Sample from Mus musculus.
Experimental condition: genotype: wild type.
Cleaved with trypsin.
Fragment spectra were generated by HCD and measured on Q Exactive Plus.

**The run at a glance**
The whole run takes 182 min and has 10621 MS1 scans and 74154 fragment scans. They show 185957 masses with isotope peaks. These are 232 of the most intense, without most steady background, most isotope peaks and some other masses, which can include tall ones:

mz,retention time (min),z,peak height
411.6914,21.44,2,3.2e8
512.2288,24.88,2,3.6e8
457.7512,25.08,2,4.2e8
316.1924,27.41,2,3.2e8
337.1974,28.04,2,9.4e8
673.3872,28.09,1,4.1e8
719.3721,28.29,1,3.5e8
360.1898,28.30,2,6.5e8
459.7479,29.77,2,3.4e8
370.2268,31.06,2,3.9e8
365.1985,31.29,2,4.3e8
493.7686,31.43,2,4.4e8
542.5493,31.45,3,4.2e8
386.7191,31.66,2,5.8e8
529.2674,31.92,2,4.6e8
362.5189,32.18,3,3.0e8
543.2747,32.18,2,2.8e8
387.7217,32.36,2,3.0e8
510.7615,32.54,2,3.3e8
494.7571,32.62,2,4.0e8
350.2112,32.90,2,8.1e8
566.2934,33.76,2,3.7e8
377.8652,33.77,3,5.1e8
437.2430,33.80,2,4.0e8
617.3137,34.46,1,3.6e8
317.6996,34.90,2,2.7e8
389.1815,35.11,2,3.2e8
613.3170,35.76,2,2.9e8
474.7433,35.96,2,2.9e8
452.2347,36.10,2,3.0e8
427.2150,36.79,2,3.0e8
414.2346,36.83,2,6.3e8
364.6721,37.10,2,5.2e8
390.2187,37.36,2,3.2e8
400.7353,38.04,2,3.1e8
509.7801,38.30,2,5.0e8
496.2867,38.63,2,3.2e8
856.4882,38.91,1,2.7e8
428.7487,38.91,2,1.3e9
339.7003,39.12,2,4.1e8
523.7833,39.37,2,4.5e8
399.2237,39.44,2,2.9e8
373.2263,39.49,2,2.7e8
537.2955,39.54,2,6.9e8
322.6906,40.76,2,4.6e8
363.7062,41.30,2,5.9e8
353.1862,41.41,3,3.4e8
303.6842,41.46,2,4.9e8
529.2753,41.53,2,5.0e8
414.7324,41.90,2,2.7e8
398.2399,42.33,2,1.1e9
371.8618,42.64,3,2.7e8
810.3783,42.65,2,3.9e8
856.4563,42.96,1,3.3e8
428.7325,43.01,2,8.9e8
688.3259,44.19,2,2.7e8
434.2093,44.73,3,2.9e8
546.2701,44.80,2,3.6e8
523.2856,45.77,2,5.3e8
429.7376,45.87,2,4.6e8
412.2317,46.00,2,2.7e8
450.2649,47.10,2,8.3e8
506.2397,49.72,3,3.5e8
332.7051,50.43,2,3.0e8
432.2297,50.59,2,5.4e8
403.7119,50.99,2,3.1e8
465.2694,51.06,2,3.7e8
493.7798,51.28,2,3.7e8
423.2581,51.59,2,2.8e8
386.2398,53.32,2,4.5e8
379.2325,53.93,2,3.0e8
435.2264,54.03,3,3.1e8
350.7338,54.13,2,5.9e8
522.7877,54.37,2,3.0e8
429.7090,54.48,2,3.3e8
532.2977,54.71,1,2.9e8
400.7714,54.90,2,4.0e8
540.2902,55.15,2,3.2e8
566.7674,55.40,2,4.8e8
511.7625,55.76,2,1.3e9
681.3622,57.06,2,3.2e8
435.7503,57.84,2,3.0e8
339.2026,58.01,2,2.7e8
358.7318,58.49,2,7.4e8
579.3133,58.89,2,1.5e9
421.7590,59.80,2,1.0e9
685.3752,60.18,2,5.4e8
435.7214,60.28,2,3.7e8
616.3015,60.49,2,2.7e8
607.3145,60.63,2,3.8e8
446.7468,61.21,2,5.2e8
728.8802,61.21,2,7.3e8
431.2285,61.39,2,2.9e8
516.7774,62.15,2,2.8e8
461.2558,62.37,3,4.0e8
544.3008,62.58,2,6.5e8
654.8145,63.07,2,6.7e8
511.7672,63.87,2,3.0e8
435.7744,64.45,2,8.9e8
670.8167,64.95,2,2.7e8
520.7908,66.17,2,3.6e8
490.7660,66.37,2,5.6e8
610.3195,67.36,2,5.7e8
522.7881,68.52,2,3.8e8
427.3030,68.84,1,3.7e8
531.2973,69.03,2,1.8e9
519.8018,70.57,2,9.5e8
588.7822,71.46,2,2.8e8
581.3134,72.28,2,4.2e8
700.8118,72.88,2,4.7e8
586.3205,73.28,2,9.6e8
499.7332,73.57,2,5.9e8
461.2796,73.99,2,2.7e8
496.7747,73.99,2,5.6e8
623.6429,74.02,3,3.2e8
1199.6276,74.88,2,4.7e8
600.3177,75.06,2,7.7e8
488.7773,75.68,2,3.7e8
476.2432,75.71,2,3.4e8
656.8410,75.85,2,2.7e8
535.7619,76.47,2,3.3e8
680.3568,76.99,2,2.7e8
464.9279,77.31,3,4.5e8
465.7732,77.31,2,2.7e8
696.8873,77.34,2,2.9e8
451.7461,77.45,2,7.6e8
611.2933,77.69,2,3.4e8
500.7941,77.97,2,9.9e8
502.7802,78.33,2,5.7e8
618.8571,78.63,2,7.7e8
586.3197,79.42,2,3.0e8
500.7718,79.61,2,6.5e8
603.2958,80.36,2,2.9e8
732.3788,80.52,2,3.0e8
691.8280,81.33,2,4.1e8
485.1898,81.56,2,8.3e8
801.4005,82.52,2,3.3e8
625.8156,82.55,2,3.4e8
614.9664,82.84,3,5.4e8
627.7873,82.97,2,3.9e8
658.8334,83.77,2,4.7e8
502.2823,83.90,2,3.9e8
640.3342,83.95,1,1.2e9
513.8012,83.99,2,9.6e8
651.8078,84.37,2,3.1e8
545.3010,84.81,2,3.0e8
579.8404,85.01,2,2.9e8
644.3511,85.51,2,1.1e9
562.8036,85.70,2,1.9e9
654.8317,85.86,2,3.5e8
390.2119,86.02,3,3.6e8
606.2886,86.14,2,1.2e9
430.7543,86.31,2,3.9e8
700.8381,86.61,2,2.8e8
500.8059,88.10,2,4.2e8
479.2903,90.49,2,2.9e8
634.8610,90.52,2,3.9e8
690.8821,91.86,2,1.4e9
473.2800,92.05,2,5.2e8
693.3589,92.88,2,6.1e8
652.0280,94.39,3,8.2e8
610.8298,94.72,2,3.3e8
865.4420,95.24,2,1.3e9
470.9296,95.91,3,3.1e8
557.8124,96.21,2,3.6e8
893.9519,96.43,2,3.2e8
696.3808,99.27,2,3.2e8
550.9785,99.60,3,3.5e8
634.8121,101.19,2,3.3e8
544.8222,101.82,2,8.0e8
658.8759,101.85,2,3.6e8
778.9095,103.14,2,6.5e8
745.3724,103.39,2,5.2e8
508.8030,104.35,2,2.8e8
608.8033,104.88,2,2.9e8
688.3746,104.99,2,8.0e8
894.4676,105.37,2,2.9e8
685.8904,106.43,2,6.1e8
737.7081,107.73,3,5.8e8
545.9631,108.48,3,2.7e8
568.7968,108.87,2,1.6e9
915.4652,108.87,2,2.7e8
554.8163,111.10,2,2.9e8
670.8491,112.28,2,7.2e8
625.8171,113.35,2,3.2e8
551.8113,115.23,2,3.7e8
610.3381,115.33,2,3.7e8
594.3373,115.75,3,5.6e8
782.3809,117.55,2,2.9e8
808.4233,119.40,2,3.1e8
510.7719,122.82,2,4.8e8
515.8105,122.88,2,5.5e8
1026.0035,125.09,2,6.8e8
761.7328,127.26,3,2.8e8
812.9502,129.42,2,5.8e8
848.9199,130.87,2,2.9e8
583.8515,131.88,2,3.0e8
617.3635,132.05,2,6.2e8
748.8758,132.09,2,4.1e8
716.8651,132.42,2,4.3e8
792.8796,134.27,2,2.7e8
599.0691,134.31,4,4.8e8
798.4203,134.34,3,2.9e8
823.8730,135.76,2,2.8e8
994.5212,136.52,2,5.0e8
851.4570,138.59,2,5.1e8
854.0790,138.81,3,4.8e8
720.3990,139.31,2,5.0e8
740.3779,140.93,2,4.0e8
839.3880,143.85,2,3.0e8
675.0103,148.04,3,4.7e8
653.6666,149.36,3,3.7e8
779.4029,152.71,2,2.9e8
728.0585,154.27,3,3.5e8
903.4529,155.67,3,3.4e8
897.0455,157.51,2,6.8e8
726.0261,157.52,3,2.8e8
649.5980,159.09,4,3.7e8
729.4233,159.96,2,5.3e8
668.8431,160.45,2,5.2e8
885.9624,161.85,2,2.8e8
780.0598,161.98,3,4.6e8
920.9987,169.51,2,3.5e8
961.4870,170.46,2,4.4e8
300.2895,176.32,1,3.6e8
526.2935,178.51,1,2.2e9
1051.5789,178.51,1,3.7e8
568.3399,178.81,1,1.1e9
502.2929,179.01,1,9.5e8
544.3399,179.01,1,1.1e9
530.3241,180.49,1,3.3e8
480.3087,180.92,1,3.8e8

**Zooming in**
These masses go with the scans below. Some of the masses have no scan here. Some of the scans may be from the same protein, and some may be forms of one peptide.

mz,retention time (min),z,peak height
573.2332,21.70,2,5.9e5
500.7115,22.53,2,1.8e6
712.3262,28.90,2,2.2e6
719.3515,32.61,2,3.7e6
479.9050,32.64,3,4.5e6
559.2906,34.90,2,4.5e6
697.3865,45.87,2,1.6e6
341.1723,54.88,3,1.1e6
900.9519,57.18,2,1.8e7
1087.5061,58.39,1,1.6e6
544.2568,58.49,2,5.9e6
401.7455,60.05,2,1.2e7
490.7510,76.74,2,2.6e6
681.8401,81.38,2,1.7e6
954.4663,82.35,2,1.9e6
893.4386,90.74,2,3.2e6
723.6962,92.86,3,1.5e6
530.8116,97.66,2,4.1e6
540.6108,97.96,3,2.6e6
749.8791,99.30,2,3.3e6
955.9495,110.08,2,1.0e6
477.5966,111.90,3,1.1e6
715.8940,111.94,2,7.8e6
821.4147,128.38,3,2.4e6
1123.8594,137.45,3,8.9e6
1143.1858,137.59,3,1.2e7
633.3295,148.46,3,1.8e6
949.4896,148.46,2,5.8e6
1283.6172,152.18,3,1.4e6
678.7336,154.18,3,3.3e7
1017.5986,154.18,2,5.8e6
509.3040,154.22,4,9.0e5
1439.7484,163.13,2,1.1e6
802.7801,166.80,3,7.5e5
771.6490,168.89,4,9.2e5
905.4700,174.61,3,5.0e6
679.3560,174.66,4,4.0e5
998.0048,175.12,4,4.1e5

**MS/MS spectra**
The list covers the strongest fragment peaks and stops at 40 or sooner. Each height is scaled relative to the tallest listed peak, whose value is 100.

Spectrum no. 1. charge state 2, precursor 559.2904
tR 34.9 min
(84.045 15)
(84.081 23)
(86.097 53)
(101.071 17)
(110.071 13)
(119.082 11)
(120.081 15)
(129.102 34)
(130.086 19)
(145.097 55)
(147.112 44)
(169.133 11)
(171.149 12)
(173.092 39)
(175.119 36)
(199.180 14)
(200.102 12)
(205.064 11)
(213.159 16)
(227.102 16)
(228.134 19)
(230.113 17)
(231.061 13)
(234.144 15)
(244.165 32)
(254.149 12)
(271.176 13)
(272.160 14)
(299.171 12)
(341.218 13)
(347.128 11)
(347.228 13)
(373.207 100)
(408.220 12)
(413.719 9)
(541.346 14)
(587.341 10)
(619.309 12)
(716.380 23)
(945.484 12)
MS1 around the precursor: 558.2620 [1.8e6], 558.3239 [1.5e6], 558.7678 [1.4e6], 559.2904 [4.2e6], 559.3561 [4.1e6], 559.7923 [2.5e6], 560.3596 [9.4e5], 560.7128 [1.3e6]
Best match: TATQETIPEK (firm)
Protein: Reticulon-1 (Rtn1, Q8K0T0)
Peak annotations:
* 84.045 = E-H2O immonium
* 84.081 = K-NH3 immonium
* 86.097 = L/I immonium
* 101.071 = Q immonium
* 129.102 = y1-H2O
* 130.086 = y1-NH3
* 145.097 = a2
* 147.112 = y1
* 173.092 = b2
* 227.102 = int(PE)
* 230.113 = int(TQ)
* 373.207 = y3
* 413.719 = y7-H2O²⁺
* 587.341 = y5
* 716.380 = y6
* 945.484 = y8

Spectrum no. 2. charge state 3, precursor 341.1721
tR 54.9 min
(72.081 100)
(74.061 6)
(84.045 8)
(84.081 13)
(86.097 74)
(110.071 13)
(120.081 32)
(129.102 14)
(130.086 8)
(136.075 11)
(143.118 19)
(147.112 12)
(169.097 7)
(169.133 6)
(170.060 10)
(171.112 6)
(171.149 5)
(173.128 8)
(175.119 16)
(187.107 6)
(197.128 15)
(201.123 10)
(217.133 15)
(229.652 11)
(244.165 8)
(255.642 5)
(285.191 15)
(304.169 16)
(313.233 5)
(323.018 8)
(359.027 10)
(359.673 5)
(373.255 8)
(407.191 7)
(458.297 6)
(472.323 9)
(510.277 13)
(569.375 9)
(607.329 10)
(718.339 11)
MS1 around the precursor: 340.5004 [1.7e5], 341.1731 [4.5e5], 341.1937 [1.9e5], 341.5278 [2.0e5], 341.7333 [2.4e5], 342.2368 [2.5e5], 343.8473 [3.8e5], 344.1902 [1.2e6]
Best match: FVGDADLER (fair)
Protein: Catenin delta-1 (Ctnnd1, P30999), if the peptide is right
Peak annotations:
* 72.081 = V immonium
* 84.045 = E-H2O immonium
* 86.097 = L/I immonium
* 120.081 = F immonium
* 175.119 = y1
* 304.169 = b3
* 359.673 = y6²⁺
* 718.339 = b7

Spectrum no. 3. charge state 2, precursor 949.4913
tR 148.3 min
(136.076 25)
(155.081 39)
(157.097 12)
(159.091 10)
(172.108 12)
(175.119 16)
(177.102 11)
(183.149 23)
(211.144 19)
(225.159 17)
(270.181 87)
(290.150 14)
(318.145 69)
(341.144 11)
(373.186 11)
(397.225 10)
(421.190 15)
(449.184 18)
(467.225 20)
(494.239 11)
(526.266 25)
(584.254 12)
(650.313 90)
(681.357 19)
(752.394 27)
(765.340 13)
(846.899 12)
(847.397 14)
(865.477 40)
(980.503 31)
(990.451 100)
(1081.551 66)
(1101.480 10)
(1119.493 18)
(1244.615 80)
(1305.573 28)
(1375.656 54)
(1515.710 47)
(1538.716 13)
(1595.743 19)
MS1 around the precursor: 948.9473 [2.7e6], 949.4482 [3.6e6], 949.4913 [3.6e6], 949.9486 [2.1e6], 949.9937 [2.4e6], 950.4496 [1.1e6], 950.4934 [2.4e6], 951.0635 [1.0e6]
Best match: GVILPIWEPQDPSFGDK (firm)
Protein: Sodium/calcium exchanger 1 (Slc8a1, P70414)
Peak annotations:
* 157.097 = b2
* 159.091 = W immonium
* 270.181 = b3
* 341.144 = int(PQD)
* 397.225 = int(PIW)
* 526.266 = int(PIWE)
* 650.313 = y6
* 765.340 = y7
* 990.451 = y9
* 1101.480 = y10-H2O
* 1119.493 = y10
* 1305.573 = y11
* 1515.710 = y13
Another precursor seems to contribute: GFPGYMYTDLATIYER (2+), giving y1 175.119, y3 467.225, y5 681.357, y6 752.394, y7 865.477, y8 980.503, y9 1081.551, y10 1244.615, y11 1375.656, y12 1538.716, y13 1595.743

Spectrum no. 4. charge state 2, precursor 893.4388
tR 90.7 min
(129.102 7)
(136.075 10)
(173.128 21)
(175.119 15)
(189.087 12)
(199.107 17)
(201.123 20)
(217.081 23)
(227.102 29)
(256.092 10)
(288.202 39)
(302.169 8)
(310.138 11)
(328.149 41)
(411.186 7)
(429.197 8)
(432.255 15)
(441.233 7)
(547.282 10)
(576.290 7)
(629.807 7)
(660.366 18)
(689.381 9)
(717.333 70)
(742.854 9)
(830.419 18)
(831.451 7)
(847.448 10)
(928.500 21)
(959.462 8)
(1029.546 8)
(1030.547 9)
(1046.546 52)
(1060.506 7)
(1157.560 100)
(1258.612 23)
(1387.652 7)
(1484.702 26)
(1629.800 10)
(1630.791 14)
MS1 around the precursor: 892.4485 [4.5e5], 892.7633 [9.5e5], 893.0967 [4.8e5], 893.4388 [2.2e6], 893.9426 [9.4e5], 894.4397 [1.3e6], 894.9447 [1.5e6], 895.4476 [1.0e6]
Best match: SITPETPTEIPC[+57.0215]GDIR (firm)
Protein: Sodium-dependent serotonin transporter (Slc6a4, Q60857)
Peak annotations:
* 173.128 = a2
* 175.119 = y1
* 199.107 = int(TP)
* 201.123 = b2
* 227.102 = int(PE)
* 288.202 = y2
* 302.169 = b3
* 310.138 = int(TPE-H2O)
* 328.149 = int(TPE)
* 429.197 = int(TPET)
* 441.233 = int(ITPE)
* 629.807 = y11²⁺
* 717.333 = y6
* 742.854 = y13²⁺
* 830.419 = y7
* 959.462 = y8
* 1060.506 = y9
* 1157.560 = y10
* 1258.612 = y11
* 1387.652 = y12
* 1484.702 = y13

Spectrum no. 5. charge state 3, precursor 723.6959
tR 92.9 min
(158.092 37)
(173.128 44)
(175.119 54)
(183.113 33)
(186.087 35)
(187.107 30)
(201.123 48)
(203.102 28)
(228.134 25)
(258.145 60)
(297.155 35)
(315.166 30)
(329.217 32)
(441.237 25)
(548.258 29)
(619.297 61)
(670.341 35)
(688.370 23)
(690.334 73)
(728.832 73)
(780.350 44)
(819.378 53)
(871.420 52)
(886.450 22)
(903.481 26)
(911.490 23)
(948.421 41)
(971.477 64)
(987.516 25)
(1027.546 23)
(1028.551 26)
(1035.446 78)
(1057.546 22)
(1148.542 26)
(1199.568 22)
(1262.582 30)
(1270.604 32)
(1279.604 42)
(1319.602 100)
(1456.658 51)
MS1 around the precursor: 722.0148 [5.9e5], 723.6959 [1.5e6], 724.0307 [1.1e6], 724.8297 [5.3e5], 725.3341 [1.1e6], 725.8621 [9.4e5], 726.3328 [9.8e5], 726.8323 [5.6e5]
Best match: AGVSISVVHGNLSEEAANQMR (firm)
Protein: Oxygen-dependent coproporphyrinogen-III oxidase, mitochondrial (Cpox, P36552)
Peak annotations:
* 158.092 = y1-NH3
* 173.128 = int(SI-CO)
* 175.119 = y1
* 183.113 = int(SI-H2O)
* 186.087 = int(AN)
* 187.107 = int(VS)
* 201.123 = int(SI)
* 228.134 = b3
* 297.155 = b4-H2O
* 315.166 = b4
* 548.258 = y4
* 619.297 = y5
* 690.334 = y6
* 728.832 = y13²⁺
* 819.378 = y7
* 871.420 = y16²⁺
* 948.421 = y8
* 971.477 = y18²⁺
* 1035.446 = y9
* 1148.542 = y10
* 1262.582 = y11
* 1319.602 = y12
* 1456.658 = y13

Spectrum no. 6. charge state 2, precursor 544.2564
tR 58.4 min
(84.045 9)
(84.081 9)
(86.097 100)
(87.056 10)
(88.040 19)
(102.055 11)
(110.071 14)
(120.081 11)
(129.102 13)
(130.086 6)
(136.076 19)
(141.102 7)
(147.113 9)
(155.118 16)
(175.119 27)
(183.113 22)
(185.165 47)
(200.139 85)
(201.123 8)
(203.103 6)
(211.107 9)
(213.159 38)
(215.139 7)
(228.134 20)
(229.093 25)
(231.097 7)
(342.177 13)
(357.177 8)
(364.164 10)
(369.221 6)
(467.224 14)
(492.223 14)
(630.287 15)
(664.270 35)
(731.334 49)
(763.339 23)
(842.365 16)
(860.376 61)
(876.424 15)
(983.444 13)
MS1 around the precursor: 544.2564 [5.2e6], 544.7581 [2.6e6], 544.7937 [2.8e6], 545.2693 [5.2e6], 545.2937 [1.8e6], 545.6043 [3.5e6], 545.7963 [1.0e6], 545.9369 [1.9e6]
Best match: NLETYYER (firm)
Protein: Ganglioside-induced differentiation-associated protein 1 (Gdap1, O88741)
Peak annotations:
* 84.045 = E-H2O immonium
* 86.097 = L/I immonium
* 87.056 = a1
* 102.055 = E immonium
* 136.076 = Y immonium
* 175.119 = y1
* 200.139 = a2
* 203.103 = int(ET-CO)
* 211.107 = b2-NH3
* 228.134 = b2
* 231.097 = int(ET)
* 357.177 = b3
* 467.224 = y3
* 630.287 = y4
* 731.334 = y5
* 842.365 = y6-H2O
* 860.376 = y6

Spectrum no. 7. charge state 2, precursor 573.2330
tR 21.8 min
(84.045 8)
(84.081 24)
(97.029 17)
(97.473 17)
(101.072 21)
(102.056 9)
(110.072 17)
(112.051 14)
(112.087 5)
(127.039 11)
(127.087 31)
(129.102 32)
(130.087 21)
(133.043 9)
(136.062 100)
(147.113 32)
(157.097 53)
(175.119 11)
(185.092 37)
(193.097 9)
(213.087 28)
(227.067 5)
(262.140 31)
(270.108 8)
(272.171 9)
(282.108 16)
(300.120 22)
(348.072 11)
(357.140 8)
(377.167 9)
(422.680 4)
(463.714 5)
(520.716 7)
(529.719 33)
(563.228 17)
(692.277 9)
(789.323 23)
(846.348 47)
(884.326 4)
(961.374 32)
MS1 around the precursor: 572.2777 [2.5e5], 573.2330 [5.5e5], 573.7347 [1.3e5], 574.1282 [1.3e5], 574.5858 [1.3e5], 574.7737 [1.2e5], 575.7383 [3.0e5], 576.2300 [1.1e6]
Best match: SPDGPEGEDDK (firm)
Protein: Semaphorin-4D (Sema4d, O09126)
Peak annotations:
* 84.045 = E-H2O immonium
* 84.081 = K-NH3 immonium
* 102.056 = E immonium
* 129.102 = y1-H2O
* 130.087 = y1-NH3
* 147.113 = y1
* 157.097 = a2
* 185.092 = b2
* 213.087 = int(PD)
* 262.140 = y2
* 270.108 = int(PDG)
* 282.108 = b3-H2O
* 300.120 = b3
* 357.140 = b4
* 377.167 = y3
* 520.716 = y10-H2O²⁺
* 529.719 = y10²⁺
* 563.228 = y5
* 692.277 = y6
* 789.323 = y7
* 846.348 = y8
* 884.326 = b9
* 961.374 = y9

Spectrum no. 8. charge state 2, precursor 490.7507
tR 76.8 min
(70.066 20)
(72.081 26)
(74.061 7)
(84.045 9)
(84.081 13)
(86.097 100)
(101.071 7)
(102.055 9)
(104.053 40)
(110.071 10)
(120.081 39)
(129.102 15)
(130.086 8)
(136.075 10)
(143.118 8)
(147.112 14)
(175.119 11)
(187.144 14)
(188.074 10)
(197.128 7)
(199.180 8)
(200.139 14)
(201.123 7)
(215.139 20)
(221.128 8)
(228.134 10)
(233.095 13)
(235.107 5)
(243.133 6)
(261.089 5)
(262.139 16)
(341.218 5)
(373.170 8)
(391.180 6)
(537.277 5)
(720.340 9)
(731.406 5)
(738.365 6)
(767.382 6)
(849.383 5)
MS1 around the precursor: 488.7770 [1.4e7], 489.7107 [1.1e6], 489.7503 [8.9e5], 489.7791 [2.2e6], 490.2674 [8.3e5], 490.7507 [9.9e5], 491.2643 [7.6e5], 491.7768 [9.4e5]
Best match: IEFSELDK (fair); else FLESLEDK (speculative)
The fragments do not clearly separate these candidates.
Protein: Phosphomannomutase 1 (Pmm1, O35621), if the peptide is right
Peak annotations (top candidate):
* 84.045 = E-H2O immonium
* 84.081 = K-NH3 immonium
* 86.097 = L/I immonium
* 102.055 = E immonium
* 120.081 = F immonium
* 129.102 = y1-H2O
* 130.086 = y1-NH3
* 147.112 = y1
* 215.139 = a2
* 243.133 = b2
* 262.139 = y2
* 738.365 = y6
* 849.383 = y7-H2O

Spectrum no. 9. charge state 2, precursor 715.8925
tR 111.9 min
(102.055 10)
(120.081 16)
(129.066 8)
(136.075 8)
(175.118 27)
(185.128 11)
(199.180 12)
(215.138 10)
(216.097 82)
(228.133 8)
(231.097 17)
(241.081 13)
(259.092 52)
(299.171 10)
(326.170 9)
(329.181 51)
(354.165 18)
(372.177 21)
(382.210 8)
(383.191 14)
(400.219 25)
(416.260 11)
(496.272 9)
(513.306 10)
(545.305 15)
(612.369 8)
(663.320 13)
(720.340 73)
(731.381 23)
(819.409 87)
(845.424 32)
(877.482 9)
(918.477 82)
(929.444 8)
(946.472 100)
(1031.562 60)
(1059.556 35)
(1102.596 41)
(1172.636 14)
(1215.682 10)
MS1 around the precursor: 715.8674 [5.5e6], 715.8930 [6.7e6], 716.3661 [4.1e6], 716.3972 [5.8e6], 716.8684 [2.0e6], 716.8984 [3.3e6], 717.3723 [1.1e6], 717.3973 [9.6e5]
Best match: TNLALVVGTNSWR (firm)
Protein: Sodium/calcium exchanger 1 (Slc8a1, P70414)
Peak annotations:
* 175.118 = y1
* 185.128 = int(LA)
* 216.097 = b2
* 228.133 = int(NL)
* 299.171 = int(NLA)
* 329.181 = b3
* 382.210 = b4-H2O
* 383.191 = b4-NH3
* 400.219 = b4
* 496.272 = b5-NH3
* 513.306 = b5
* 612.369 = b6
* 663.320 = y5
* 720.340 = y6
* 819.409 = y7
* 918.477 = y8
* 1031.562 = y9
* 1102.596 = y10
* 1215.682 = y11

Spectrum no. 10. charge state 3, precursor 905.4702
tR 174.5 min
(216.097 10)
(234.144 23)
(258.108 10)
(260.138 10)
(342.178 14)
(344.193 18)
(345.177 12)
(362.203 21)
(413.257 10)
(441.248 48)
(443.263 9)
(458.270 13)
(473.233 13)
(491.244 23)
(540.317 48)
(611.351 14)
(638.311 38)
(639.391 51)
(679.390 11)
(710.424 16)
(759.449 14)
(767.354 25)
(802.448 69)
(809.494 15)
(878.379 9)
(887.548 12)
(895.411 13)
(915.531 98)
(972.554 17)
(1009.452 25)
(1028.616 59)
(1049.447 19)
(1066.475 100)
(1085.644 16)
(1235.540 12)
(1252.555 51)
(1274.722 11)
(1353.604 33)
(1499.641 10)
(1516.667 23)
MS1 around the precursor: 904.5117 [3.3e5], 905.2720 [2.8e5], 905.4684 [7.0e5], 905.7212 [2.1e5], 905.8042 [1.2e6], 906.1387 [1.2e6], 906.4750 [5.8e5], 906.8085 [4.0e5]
Best match: VAPPFVVVYLIYTWGNQEFEQSK (firm)
Protein: Cytochrome b-c1 complex subunit 8 (Uqcrq, Q9CQ69)
Peak annotations:
* 216.097 = int(QS)
* 234.144 = y2
* 258.108 = int(QE)
* 342.178 = int(PPF)
* 344.193 = y3-H2O
* 345.177 = y3-NH3
* 362.203 = y3
* 441.248 = int(PPFV)
* 443.263 = int(PFVV)
* 473.233 = y4-H2O
* 491.244 = y4
* 540.317 = int(PPFVV)
* 611.351 = b6
* 638.311 = y5
* 710.424 = b7
* 767.354 = y6
* 809.494 = b8
* 878.379 = y7-NH3
* 895.411 = y7
* 972.554 = b9
* 1009.452 = y8
* 1049.447 = y9-NH3
* 1066.475 = y9
* 1085.644 = b10
* 1235.540 = y10-NH3
* 1252.555 = y10
* 1353.604 = y11
* 1499.641 = y12-NH3
* 1516.667 = y12

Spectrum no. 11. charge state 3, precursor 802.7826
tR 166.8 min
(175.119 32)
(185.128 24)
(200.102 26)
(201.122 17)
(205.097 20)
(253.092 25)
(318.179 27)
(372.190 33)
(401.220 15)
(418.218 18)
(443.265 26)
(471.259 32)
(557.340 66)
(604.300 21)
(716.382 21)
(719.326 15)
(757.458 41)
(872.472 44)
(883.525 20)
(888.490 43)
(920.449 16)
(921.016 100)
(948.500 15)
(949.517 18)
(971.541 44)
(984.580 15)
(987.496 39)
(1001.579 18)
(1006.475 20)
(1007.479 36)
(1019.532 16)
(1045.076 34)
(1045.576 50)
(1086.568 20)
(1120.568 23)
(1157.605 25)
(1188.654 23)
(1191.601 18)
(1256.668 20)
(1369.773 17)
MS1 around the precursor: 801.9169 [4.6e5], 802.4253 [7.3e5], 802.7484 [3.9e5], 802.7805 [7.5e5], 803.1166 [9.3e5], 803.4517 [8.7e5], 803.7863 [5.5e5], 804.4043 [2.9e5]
Best match: FGLFTPGSRIESILMSLPLTAR (good)
Protein: Oxygen-dependent coproporphyrinogen-III oxidase, mitochondrial (Cpox, P36552)
Peak annotations:
* 175.119 = y1
* 205.097 = b2
* 318.179 = b3
* 443.265 = y4-NH3
* 557.340 = y5
* 757.458 = y7
* 888.490 = y8
* 921.016 = y17²⁺
* 971.541 = y18²⁺
* 1001.579 = y9
* 1045.076 = y19²⁺
* 1045.576 = y19²⁺+i

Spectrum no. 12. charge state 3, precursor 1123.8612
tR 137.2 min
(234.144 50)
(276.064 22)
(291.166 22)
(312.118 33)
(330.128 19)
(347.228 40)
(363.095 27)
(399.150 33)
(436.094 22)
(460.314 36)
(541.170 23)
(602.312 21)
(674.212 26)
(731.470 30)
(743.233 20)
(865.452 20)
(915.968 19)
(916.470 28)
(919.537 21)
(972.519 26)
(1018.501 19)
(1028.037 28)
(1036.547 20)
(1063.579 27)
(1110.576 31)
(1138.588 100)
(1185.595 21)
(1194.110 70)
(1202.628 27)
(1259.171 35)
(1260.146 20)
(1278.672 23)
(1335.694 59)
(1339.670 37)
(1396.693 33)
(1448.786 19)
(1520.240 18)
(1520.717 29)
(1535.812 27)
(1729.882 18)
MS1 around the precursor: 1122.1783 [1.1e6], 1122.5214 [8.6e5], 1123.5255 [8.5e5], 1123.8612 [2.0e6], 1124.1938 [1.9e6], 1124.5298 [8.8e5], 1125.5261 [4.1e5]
Best match: none found

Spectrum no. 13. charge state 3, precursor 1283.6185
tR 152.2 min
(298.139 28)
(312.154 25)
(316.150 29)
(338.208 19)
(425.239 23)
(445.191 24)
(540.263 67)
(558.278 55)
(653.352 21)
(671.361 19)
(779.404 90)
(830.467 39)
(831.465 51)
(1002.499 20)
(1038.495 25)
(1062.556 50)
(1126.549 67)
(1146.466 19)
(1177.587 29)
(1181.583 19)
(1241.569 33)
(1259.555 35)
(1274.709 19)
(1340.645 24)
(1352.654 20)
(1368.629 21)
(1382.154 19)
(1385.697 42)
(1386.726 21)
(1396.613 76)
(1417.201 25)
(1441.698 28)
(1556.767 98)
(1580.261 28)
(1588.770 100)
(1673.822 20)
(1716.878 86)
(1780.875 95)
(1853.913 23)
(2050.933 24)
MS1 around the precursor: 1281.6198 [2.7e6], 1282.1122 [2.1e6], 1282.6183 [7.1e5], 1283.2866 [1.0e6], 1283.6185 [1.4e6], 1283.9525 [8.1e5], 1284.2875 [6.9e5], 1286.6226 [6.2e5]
Best match: ELLDSLPMDAYTHGC[+57.0215]ILHPELTVDSM[+15.9949]IPAYATTR isolated at M+2 (good)
Protein: Ganglioside-induced differentiation-associated protein 1 (Gdap1, O88741)
Peak annotations:
* 298.139 = int(LDS-H2O)
* 316.150 = int(LDS)
* 338.208 = b3-H2O
* 540.263 = b5-H2O
* 558.278 = b5
* 653.352 = b6-H2O
* 671.361 = b6
* 779.404 = y7
* 1062.556 = y10-CH4SO
* 1126.549 = y10
* 1177.587 = y11-CH4SO
* 1241.569 = y11
* 1340.645 = y12
* 1417.201 = y25²⁺
* 1441.698 = y13
* 1588.770 = y28²⁺
* 1716.878 = y16-CH4SO
* 1780.875 = y16

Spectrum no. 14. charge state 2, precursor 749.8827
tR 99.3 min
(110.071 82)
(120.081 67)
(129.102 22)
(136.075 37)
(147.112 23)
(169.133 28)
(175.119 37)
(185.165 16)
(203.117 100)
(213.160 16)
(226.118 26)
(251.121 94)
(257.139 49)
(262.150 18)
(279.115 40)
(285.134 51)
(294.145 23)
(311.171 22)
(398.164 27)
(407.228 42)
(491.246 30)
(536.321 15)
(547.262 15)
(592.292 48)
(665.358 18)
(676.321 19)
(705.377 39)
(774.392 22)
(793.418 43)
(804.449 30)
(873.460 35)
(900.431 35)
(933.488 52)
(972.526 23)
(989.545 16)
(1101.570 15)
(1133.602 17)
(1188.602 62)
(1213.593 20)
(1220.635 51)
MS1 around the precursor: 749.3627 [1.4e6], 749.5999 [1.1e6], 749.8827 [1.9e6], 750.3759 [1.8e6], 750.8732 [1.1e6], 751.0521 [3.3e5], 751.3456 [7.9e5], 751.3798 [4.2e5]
Best match: FMSSIEVITSQEK (good)
Protein: Sodium/calcium exchanger 1 (Slc8a1, P70414)
Peak annotations:
* 120.081 = F immonium
* 129.102 = y1-H2O
* 147.112 = y1
* 251.121 = a2
* 279.115 = b2
* 491.246 = y4
* 592.292 = y5
* 705.377 = y6
* 804.449 = y7
* 933.488 = y8
* 1133.602 = y10
* 1220.635 = y11

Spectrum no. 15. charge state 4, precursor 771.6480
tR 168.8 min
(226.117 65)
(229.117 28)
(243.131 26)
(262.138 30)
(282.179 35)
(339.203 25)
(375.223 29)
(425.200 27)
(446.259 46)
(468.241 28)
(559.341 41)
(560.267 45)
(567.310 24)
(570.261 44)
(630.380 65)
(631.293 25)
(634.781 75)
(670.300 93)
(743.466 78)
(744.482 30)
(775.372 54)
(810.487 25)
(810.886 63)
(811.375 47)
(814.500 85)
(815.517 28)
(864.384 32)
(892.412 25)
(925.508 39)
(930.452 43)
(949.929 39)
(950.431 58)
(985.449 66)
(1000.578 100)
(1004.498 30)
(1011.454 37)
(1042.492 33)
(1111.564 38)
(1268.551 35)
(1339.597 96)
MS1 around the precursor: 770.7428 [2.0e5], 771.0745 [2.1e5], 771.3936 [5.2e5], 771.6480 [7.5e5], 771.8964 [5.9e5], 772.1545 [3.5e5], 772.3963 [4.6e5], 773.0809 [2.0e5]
Best match: RHPEETGGFQEAPLAYDAIWALALALN[+0.9840]K isolated at M+1 (good)
Protein: Gamma-aminobutyric acid type B receptor subunit 1 (Gabbr1, Q9WV18)
Peak annotations:
* 229.117 = int(LN[+0.9840])
* 262.138 = y2
* 282.179 = int(APL)
* 375.223 = y3
* 446.259 = y4
* 559.341 = y5
* 560.267 = int(PLAYD)
* 570.261 = b10²⁺
* 630.380 = y6
* 631.293 = b5-H2O
* 634.781 = b11²⁺
* 670.300 = b12²⁺
* 743.466 = y7
* 775.372 = b14²⁺
* 810.886 = b15²⁺
* 814.500 = y8
* 864.384 = b8
* 892.412 = b16²⁺
* 949.929 = b17²⁺
* 950.431 = b17²⁺+i
* 985.449 = b18²⁺
* 1000.578 = y9
* 1011.454 = b9
* 1268.551 = b11
* 1339.597 = b12

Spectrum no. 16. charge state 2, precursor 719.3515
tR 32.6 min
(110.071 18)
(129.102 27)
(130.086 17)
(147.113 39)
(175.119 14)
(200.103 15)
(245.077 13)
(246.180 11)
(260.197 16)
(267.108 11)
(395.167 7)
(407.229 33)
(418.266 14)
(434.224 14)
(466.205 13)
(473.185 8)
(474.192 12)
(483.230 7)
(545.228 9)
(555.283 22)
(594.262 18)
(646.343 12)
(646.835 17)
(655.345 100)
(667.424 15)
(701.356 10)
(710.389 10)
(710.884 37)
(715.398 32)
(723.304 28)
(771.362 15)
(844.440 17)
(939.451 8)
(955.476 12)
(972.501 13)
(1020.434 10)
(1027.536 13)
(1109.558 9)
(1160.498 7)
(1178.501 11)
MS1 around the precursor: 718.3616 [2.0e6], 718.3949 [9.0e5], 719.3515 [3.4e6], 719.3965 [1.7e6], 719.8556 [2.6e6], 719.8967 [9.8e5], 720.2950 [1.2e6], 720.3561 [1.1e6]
Best match: AQEHQEPAESALK (firm)
Protein: Ubiquinone biosynthesis O-methyltransferase, mitochondrial (Coq3, Q8BMS4)
Peak annotations:
* 110.071 = H immonium
* 129.102 = y1-H2O
* 130.086 = y1-NH3
* 147.113 = y1
* 200.103 = b2
* 260.197 = y2
* 267.108 = int(EH)
* 395.167 = int(QEH)
* 418.266 = y4
* 466.205 = b4
* 545.228 = b10-H2O²⁺
* 555.283 = y10²⁺
* 594.262 = b5
* 715.398 = y7
* 723.304 = b6
* 844.440 = y8
* 955.476 = y9-NH3
* 972.501 = y9
* 1020.434 = b9
* 1109.558 = y10
* 1160.498 = b11-H2O
* 1178.501 = b11

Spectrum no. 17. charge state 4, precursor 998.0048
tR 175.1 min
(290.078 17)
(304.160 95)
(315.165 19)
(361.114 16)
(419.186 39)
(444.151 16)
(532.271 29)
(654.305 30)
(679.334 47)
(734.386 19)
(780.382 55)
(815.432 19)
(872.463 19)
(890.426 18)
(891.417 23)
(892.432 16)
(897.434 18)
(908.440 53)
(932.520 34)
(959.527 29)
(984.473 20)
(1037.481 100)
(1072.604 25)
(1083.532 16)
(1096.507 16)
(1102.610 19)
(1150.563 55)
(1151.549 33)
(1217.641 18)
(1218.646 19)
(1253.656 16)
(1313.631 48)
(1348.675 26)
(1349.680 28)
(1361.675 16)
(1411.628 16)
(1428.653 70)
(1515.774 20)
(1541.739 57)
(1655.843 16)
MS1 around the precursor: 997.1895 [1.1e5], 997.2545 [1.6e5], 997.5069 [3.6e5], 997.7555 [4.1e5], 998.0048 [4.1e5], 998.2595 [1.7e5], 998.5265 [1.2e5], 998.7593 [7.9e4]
Best match: LNSAGEVPVLVHGENIIC[+57.0215]EATQIIDYLEQTFLDER isolated at M+3 (fair)
Protein: Ganglioside-induced differentiation-associated protein 1 (Gdap1, O88741), if the peptide is right
Peak annotations:
* 290.078 = int(C[+57.0215]E)
* 304.160 = y2
* 315.165 = b3
* 361.114 = int(C[+57.0215]EA)
* 419.186 = y3
* 532.271 = y4
* 654.305 = b7-NH3
* 679.334 = y5
* 780.382 = y6
* 815.432 = b16²⁺
* 890.426 = y7-H2O
* 891.417 = y7-NH3
* 908.440 = y7
* 1037.481 = y8
* 1150.563 = y9
* 1313.631 = y10
* 1411.628 = y11-NH3
* 1428.653 = y11
* 1541.739 = y12

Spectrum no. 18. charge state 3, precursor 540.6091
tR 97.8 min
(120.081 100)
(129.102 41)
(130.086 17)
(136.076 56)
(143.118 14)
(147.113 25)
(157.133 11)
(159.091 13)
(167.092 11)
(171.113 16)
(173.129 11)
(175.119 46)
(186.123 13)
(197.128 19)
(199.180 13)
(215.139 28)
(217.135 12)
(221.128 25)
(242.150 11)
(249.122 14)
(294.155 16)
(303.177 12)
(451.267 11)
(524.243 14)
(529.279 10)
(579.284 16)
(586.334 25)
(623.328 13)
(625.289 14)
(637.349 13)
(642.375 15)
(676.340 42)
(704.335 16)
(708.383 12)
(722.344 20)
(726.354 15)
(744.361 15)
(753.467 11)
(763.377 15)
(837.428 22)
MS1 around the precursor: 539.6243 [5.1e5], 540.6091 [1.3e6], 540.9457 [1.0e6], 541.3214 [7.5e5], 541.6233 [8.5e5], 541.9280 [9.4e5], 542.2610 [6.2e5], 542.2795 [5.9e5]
Best match: [+57.0215]-HVISYSLSPFEQR (tentative); else H[+57.0215]VISYSLSPFEQR (speculative)
Too few site-determining ions to place the modification firmly.
Protein: Cytochrome b-c1 complex subunit 8 (Uqcrq, Q9CQ69), if the peptide is right
Peak annotations (top candidate):
* 120.081 = F immonium
* 136.076 = Y immonium
* 167.092 = a1
* 175.119 = y1
* 294.155 = b2
* 303.177 = y2
* 579.284 = y4
* 676.340 = y5
* 726.354 = b6-H2O
* 744.361 = b6
* 763.377 = y6

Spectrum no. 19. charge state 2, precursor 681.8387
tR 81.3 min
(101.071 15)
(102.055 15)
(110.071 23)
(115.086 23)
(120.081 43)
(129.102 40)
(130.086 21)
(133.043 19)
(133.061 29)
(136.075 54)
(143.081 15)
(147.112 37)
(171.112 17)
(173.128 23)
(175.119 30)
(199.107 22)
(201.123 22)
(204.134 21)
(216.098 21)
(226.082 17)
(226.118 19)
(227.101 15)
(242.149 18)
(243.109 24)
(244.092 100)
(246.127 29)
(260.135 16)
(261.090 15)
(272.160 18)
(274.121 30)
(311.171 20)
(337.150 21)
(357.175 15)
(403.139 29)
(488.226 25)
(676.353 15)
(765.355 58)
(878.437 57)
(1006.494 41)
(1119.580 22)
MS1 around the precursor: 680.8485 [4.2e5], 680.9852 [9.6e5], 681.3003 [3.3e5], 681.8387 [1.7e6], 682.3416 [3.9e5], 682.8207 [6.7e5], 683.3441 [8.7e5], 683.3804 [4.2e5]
Best match: DQLQLSC[+57.0215]TELR (firm)
Protein: Cytospin-B (Specc1, Q5SXY1)
Peak annotations:
* 101.071 = Q immonium
* 102.055 = E immonium
* 133.043 = C(cam) immonium
* 175.119 = y1
* 216.098 = a2
* 226.082 = b2-H2O
* 244.092 = b2
* 357.175 = b3
* 765.355 = y6
* 878.437 = y7
* 1006.494 = y8
* 1119.580 = y9

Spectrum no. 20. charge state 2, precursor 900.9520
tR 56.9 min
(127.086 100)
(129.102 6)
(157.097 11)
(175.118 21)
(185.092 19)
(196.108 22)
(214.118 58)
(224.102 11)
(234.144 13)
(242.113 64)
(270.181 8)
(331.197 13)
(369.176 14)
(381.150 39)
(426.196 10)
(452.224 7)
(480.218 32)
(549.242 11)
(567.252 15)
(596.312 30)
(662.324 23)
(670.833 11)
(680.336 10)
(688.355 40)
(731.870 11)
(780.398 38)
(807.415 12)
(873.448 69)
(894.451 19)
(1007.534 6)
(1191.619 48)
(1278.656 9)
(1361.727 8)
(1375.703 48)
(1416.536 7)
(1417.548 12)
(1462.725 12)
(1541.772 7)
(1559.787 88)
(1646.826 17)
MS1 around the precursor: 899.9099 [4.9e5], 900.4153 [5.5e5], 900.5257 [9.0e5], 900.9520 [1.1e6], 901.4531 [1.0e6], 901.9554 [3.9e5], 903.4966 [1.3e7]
Best match: GPSPSPSPSLSSTQSAVSK (firm)
Protein: NADH dehydrogenase [ubiquinone] iron-sulfur protein 7, mitochondrial (Ndufs7, Q9DC70)
Peak annotations:
* 127.086 = a2
* 129.102 = y1-H2O
* 157.097 = int(PS-CO)
* 185.092 = int(PS)
* 214.118 = a3
* 224.102 = b3-H2O
* 234.144 = y2
* 242.113 = b3
* 369.176 = int(PSPS)
* 426.196 = b5
* 596.312 = y12²⁺
* 688.355 = y14²⁺
* 731.870 = y15²⁺
* 780.398 = y16²⁺
* 807.415 = y8
* 894.451 = y9
* 1007.534 = y10
* 1191.619 = y12
* 1278.656 = y13
* 1375.703 = y14
* 1462.725 = y15
* 1541.772 = y16-H2O
* 1559.787 = y16
* 1646.826 = y17

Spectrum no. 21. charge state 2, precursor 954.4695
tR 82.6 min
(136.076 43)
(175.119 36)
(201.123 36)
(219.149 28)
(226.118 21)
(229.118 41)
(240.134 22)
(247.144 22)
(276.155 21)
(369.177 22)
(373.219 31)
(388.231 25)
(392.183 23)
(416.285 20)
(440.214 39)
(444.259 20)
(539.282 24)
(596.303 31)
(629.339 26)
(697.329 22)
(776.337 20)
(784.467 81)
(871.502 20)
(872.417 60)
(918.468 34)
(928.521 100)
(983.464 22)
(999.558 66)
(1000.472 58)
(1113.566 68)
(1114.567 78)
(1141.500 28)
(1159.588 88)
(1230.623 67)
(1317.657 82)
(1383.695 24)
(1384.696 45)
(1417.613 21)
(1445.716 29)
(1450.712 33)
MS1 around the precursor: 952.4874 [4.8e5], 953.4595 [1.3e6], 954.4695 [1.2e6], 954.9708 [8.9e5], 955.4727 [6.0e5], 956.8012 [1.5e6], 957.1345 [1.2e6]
Best match: FVTDQSAC[+57.0215]AGSPSLVAAAR (firm)
Protein: Phospholipid phosphatase-related protein type 2 (Plppr2, Q8VCY8)
Peak annotations:
* 175.119 = y1
* 201.123 = int(VT)
* 219.149 = a2
* 247.144 = b2
* 388.231 = y4
* 784.467 = y8
* 871.502 = y9
* 872.417 = y18-NH3²⁺
* 928.521 = y10
* 999.558 = y11
* 1159.588 = y12
* 1230.623 = y13
* 1317.657 = y14
* 1445.716 = y15
Another precursor seems to contribute: EVYMGNVIQGGEGQAPTR (2+), giving b2 229.118, y3 373.219, b3 392.183, y4 444.259, y6 629.339, y11 1113.566, y14 1383.695

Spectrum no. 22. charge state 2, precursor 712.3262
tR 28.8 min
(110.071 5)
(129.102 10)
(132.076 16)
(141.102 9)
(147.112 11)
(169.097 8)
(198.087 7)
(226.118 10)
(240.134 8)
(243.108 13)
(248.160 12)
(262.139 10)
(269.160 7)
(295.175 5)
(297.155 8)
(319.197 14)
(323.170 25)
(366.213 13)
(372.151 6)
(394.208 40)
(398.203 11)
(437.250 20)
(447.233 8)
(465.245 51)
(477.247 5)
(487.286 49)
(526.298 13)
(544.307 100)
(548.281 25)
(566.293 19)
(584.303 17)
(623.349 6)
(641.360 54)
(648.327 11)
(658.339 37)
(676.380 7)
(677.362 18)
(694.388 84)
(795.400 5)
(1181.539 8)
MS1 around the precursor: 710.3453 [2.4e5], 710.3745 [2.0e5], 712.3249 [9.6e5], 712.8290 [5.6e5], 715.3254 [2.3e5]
Best match: [+57.0215]-GQEEQHPGLEDK (tentative)
Protein: Reticulon-1 (Rtn1, Q8K0T0), if the peptide is right
Peak annotations:
* 110.071 = H immonium
* 129.102 = y1-H2O
* 147.112 = y1
* 243.108 = b2
* 262.139 = y2
* 372.151 = b3
* 398.203 = y7²⁺
* 658.339 = y6
* 795.400 = y7
* 1181.539 = y10

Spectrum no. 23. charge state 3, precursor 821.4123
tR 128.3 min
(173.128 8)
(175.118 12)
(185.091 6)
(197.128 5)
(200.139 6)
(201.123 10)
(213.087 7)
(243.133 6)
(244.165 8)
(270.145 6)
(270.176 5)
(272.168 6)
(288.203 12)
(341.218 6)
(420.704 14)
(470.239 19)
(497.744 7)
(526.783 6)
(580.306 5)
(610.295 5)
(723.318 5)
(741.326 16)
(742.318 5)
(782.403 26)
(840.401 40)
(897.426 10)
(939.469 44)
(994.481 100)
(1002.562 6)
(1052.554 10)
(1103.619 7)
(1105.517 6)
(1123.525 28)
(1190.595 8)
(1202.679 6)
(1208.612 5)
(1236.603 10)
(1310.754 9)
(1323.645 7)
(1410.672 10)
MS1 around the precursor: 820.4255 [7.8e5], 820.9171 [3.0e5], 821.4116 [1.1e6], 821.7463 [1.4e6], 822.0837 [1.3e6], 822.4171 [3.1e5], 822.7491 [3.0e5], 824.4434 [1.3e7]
Best match: SHGVQTMVVLSSLEPN[+0.9840]TTYEIR (firm)
Protein: Neural cell adhesion molecule 2 (Ncam2, O35136)
Peak annotations:
* 173.128 = int(LS-CO)
* 175.118 = y1
* 185.091 = int(PN[+0.9840]-CO)
* 201.123 = int(LS)
* 213.087 = int(PN[+0.9840])
* 243.133 = int(LE)
* 288.203 = y2
* 420.704 = b8²⁺
* 470.239 = b9²⁺
* 497.744 = y8²⁺
* 526.783 = b10²⁺
* 580.306 = y4
* 610.295 = b6
* 723.318 = b7-H2O
* 741.326 = b7
* 782.403 = y6
* 840.401 = b8
* 897.426 = y7
* 939.469 = b9
* 994.481 = y8
* 1052.554 = b10
* 1105.517 = y9-H2O
* 1123.525 = y9
* 1208.612 = b12-H2O
* 1236.603 = y10
* 1323.645 = y11
* 1410.672 = y12

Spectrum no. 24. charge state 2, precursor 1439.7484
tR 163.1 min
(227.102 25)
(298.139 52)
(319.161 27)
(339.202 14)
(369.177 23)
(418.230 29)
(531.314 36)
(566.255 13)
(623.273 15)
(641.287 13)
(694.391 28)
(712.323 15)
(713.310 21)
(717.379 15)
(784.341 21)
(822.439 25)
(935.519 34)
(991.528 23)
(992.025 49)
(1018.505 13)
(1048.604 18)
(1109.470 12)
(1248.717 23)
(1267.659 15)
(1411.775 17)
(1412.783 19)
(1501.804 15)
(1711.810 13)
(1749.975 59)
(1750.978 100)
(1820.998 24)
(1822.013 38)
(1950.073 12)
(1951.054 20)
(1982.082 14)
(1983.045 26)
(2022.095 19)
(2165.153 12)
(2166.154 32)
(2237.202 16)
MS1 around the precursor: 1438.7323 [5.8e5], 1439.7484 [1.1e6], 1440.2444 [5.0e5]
Best match: AGGSAPEAAGSAEAPLQYSLLLQYLVGDK isolated at M+2 (good)
Protein: Mitochondrial import inner membrane translocase subunit Tim22 (Timm22, Q9CQ85)
Peak annotations:
* 298.139 = int(APE)
* 319.161 = y3
* 339.202 = int(PLQ)
* 369.177 = int(APEA)
* 418.230 = y4
* 531.314 = y5
* 623.273 = b8-H2O
* 641.287 = b8
* 712.323 = b9
* 822.439 = y7
* 935.519 = y8
* 1048.604 = y9
* 1248.717 = y11
* 1411.775 = y12
* 1412.783 = y12+i
* 1749.975 = y15
* 1750.978 = y15+i
* 1820.998 = y16
* 1822.013 = y16+i
* 1950.073 = y17
* 2165.153 = y20
* 2166.154 = y20+i

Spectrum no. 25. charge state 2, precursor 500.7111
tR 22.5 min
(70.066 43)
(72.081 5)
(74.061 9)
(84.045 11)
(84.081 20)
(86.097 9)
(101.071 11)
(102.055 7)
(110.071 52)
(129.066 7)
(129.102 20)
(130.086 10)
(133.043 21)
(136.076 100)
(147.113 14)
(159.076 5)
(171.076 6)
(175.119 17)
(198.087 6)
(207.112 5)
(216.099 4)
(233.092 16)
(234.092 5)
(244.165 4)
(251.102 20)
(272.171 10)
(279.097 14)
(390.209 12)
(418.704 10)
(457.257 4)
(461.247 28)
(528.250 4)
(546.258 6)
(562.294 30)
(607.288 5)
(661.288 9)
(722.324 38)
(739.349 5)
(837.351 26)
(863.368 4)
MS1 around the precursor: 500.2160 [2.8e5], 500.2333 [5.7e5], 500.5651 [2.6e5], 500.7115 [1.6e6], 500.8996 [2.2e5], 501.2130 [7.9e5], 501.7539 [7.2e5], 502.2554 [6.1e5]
Best match: YN[+0.9840]C[+57.0215]TATNR (firm)
Protein: Neural cell adhesion molecule 2 (Ncam2, O35136)
Peak annotations:
* 74.061 = T immonium
* 133.043 = C(cam) immonium
* 136.076 = Y immonium
* 175.119 = y1
* 198.087 = int(TN-H2O)
* 216.099 = int(TN)
* 251.102 = a2
* 279.097 = b2
* 390.209 = y3
* 461.247 = y4
* 562.294 = y5
* 722.324 = y6
* 837.351 = y7

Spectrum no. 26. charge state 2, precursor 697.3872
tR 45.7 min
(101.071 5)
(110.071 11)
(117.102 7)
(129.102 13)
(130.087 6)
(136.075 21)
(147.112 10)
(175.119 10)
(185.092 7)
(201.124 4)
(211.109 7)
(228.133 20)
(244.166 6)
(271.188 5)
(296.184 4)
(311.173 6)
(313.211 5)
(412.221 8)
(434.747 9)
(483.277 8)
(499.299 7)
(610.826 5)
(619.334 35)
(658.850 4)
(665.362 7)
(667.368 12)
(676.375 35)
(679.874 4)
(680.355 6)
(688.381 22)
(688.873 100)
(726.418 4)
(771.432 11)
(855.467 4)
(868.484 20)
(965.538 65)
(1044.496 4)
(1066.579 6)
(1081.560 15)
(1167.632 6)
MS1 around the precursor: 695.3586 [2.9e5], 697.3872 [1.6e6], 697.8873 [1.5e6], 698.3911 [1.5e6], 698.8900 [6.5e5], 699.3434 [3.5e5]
Best match: RRPEIGGELGGPR (good)
Protein: Sodium/calcium exchanger 1 (Slc8a1, P70414)
Peak annotations:
* 175.119 = y1
* 296.184 = b2-NH3
* 313.211 = b2
* 499.299 = y5
* 610.826 = y12-NH3²⁺
* 619.334 = y12²⁺
* 688.381 = p-H2O²⁺
* 688.873 = p-NH3²⁺
* 855.467 = y9
* 1081.560 = y11
Another precursor seems to contribute: VQTTPPPTIQGQK (2+), giving y1 147.112, b2 228.133, y7 771.432, y8 868.484, y9 965.538, y11 1167.632

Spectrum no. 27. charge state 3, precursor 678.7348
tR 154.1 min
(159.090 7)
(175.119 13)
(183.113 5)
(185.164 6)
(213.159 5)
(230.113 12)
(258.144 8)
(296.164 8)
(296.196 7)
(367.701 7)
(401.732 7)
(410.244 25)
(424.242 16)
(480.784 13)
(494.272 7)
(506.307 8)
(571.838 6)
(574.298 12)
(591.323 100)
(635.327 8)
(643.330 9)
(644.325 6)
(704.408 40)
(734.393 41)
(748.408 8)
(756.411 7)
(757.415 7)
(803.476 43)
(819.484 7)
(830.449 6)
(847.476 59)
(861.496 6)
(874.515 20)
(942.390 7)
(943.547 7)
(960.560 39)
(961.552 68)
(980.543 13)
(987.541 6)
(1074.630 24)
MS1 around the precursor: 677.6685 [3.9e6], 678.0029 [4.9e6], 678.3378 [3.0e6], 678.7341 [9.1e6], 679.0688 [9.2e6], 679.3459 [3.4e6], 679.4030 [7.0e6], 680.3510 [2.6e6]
Best match: VLGHVNNILISAVLPTAFR (firm)
Protein: Ganglioside-induced differentiation-associated protein 1 (Gdap1, O88741)
Peak annotations:
* 175.119 = y1
* 185.164 = a2
* 213.159 = b2
* 258.144 = int(SAV)
* 296.164 = y5²⁺
* 367.701 = b7²⁺
* 424.242 = b8²⁺
* 480.784 = b9²⁺
* 494.272 = y4
* 506.307 = b5
* 571.838 = b11-H2O²⁺
* 574.298 = y5-NH3
* 591.323 = y5
* 704.408 = y6
* 734.393 = b7
* 803.476 = y7
* 819.484 = a8
* 830.449 = b8-NH3
* 847.476 = b8
* 874.515 = y8
* 960.560 = b9
* 961.552 = y9
* 1074.630 = y10

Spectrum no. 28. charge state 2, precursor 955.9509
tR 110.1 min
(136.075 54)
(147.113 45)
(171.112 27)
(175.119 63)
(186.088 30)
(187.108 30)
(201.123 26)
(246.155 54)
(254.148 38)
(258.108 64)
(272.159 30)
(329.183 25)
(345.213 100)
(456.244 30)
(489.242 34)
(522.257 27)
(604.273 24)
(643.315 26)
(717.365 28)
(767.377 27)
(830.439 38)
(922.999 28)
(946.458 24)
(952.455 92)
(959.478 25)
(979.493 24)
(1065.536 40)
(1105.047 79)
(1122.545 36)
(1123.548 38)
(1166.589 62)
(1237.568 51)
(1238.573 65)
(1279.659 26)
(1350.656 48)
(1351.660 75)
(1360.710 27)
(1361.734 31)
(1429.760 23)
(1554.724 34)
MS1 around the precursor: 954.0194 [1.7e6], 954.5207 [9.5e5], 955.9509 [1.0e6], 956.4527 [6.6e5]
Best match: AADVDC[+57.0215]LTLGQYMQPTK (firm)
Protein: Lipoyl synthase, mitochondrial (Lias, Q99M04)
Peak annotations:
* 136.075 = Y immonium
* 147.113 = y1
* 254.148 = int(TLG-H2O)
* 258.108 = b3
* 272.159 = int(TLG)
* 345.213 = y3
* 456.244 = y4-NH3
* 767.377 = y6
* 952.455 = y8
* 1065.536 = y9
* 1166.589 = y10
* 1279.659 = y11
* 1554.724 = y13
Another precursor seems to contribute: AEDGSVIDYELIDQDAR (2+), giving y1 175.119, y2 246.155, y4 489.242, y7 830.439, y8 959.478, y9 1122.545, y10 1237.568, y11 1350.656

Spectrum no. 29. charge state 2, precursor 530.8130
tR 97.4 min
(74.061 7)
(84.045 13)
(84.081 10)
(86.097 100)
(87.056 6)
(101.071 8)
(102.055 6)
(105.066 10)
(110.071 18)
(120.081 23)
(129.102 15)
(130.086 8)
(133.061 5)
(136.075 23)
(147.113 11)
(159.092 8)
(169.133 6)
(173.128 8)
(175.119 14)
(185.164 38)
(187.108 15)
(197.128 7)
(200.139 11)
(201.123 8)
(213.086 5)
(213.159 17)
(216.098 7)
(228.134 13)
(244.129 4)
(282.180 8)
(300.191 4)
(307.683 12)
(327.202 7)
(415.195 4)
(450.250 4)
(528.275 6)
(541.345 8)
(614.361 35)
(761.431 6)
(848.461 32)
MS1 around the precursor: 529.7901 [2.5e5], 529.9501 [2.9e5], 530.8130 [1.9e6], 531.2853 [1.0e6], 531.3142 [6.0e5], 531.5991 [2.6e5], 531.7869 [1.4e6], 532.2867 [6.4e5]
Best match: VLSFPAGITR (fair)
Protein: SH3-containing GRB2-like protein 3-interacting protein 1 (Sgip1, Q8VD37), if the peptide is right
Peak annotations:
* 74.061 = T immonium
* 86.097 = L/I immonium
* 120.081 = F immonium
* 173.128 = int(LS-CO)
* 175.119 = y1
* 185.164 = a2
* 201.123 = int(LS)
* 213.159 = b2
* 282.180 = b3-H2O
* 300.191 = b3
* 307.683 = y6²⁺
* 614.361 = y6
* 761.431 = y7
* 848.461 = y8

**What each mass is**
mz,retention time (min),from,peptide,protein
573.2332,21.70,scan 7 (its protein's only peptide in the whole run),SPDGPEGEDDK,Sema4d (rests on one peptide)
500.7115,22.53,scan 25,YN[+0.9840]C[+57.0215]TATNR,Ncam2
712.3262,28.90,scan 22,[+57.0215]-GQEEQHPGLEDK (only a guess),"Rtn1, if the peptide is right"
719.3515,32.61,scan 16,AQEHQEPAESALK,Coq3
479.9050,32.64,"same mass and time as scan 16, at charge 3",AQEHQEPAESALK,Coq3
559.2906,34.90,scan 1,TATQETIPEK,Rtn1
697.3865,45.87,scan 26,RRPEIGGELGGPR,Slc8a1
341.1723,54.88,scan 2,FVGDADLER (uncertain),"Ctnnd1, if the peptide is right"
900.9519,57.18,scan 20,GPSPSPSPSLSSTQSAVSK,Ndufs7
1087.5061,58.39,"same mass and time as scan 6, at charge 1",NLETYYER,Gdap1
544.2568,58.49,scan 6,NLETYYER,Gdap1
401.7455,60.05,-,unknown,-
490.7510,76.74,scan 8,IEFSELDK (uncertain),"Pmm1, if the peptide is right"
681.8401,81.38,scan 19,DQLQLSC[+57.0215]TELR,Specc1
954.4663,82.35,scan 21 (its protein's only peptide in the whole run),FVTDQSAC[+57.0215]AGSPSLVAAAR,Plppr2 (rests on one peptide)
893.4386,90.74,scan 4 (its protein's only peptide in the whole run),SITPETPTEIPC[+57.0215]GDIR,Slc6a4 (rests on one peptide)
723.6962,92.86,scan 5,AGVSISVVHGNLSEEAANQMR,Cpox
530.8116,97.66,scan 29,VLSFPAGITR (uncertain),"Sgip1, if the peptide is right"
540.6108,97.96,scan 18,[+57.0215]-HVISYSLSPFEQR (uncertain),"Uqcrq, if the peptide is right"
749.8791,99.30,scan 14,FMSSIEVITSQEK,Slc8a1
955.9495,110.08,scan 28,AADVDC[+57.0215]LTLGQYMQPTK,Lias
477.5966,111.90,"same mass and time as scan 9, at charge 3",TNLALVVGTNSWR,Slc8a1
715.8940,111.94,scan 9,TNLALVVGTNSWR,Slc8a1
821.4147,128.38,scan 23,SHGVQTMVVLSSLEPN[+0.9840]TTYEIR,Ncam2
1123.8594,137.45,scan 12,unknown,-
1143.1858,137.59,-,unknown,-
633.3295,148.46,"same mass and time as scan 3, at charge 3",GVILPIWEPQDPSFGDK,Slc8a1
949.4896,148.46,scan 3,GVILPIWEPQDPSFGDK,Slc8a1
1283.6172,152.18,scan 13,ELLDSLPMDAYTHGC[+57.0215]ILHPELTVDSM[+15.9949]IPAYATTR isolated at M+2,Gdap1
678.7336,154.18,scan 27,VLGHVNNILISAVLPTAFR,Gdap1
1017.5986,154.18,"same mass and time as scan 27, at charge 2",VLGHVNNILISAVLPTAFR,Gdap1
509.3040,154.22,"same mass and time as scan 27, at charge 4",VLGHVNNILISAVLPTAFR,Gdap1
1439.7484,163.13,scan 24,AGGSAPEAAGSAEAPLQYSLLLQYLVGDK isolated at M+2,Timm22
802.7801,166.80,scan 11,FGLFTPGSRIESILMSLPLTAR,Cpox
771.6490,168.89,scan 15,RHPEETGGFQEAPLAYDAIWALALALN[+0.9840]K isolated at M+1,Gabbr1
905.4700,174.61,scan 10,VAPPFVVVYLIYTWGNQEFEQSK,Uqcrq
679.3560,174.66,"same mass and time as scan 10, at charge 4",VAPPFVVVYLIYTWGNQEFEQSK,Uqcrq
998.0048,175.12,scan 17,LNSAGEVPVLVHGENIIC[+57.0215]EATQIIDYLEQTFLDER isolated at M+3 (uncertain),"Gdap1, if the peptide is right"

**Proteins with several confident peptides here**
- Scans 3, 9, 14 and 26: 4 peptides of Sodium/calcium exchanger 1 (Slc8a1, P70414). These scans cover residues 55-71, 96-108, 730-742 and 926-938 of its 970 residues.
- Scans 5 and 11: 2 peptides of Oxygen-dependent coproporphyrinogen-III oxidase, mitochondrial (Cpox, P36552). These scans cover residues 192-212 and 394-415 of its 443 residues.
- Scans 6, 13 and 27: 3 peptides of Ganglioside-induced differentiation-associated protein 1 (Gdap1, O88741). These scans cover residues 126-159, 275-282 and 292-310 of its 358 residues. Scan 17 may belong here too.
- Scans 23 and 25: 2 peptides of Neural cell adhesion molecule 2 (Ncam2, O35136). These scans cover residues 473-480 and 547-568 of its 837 residues.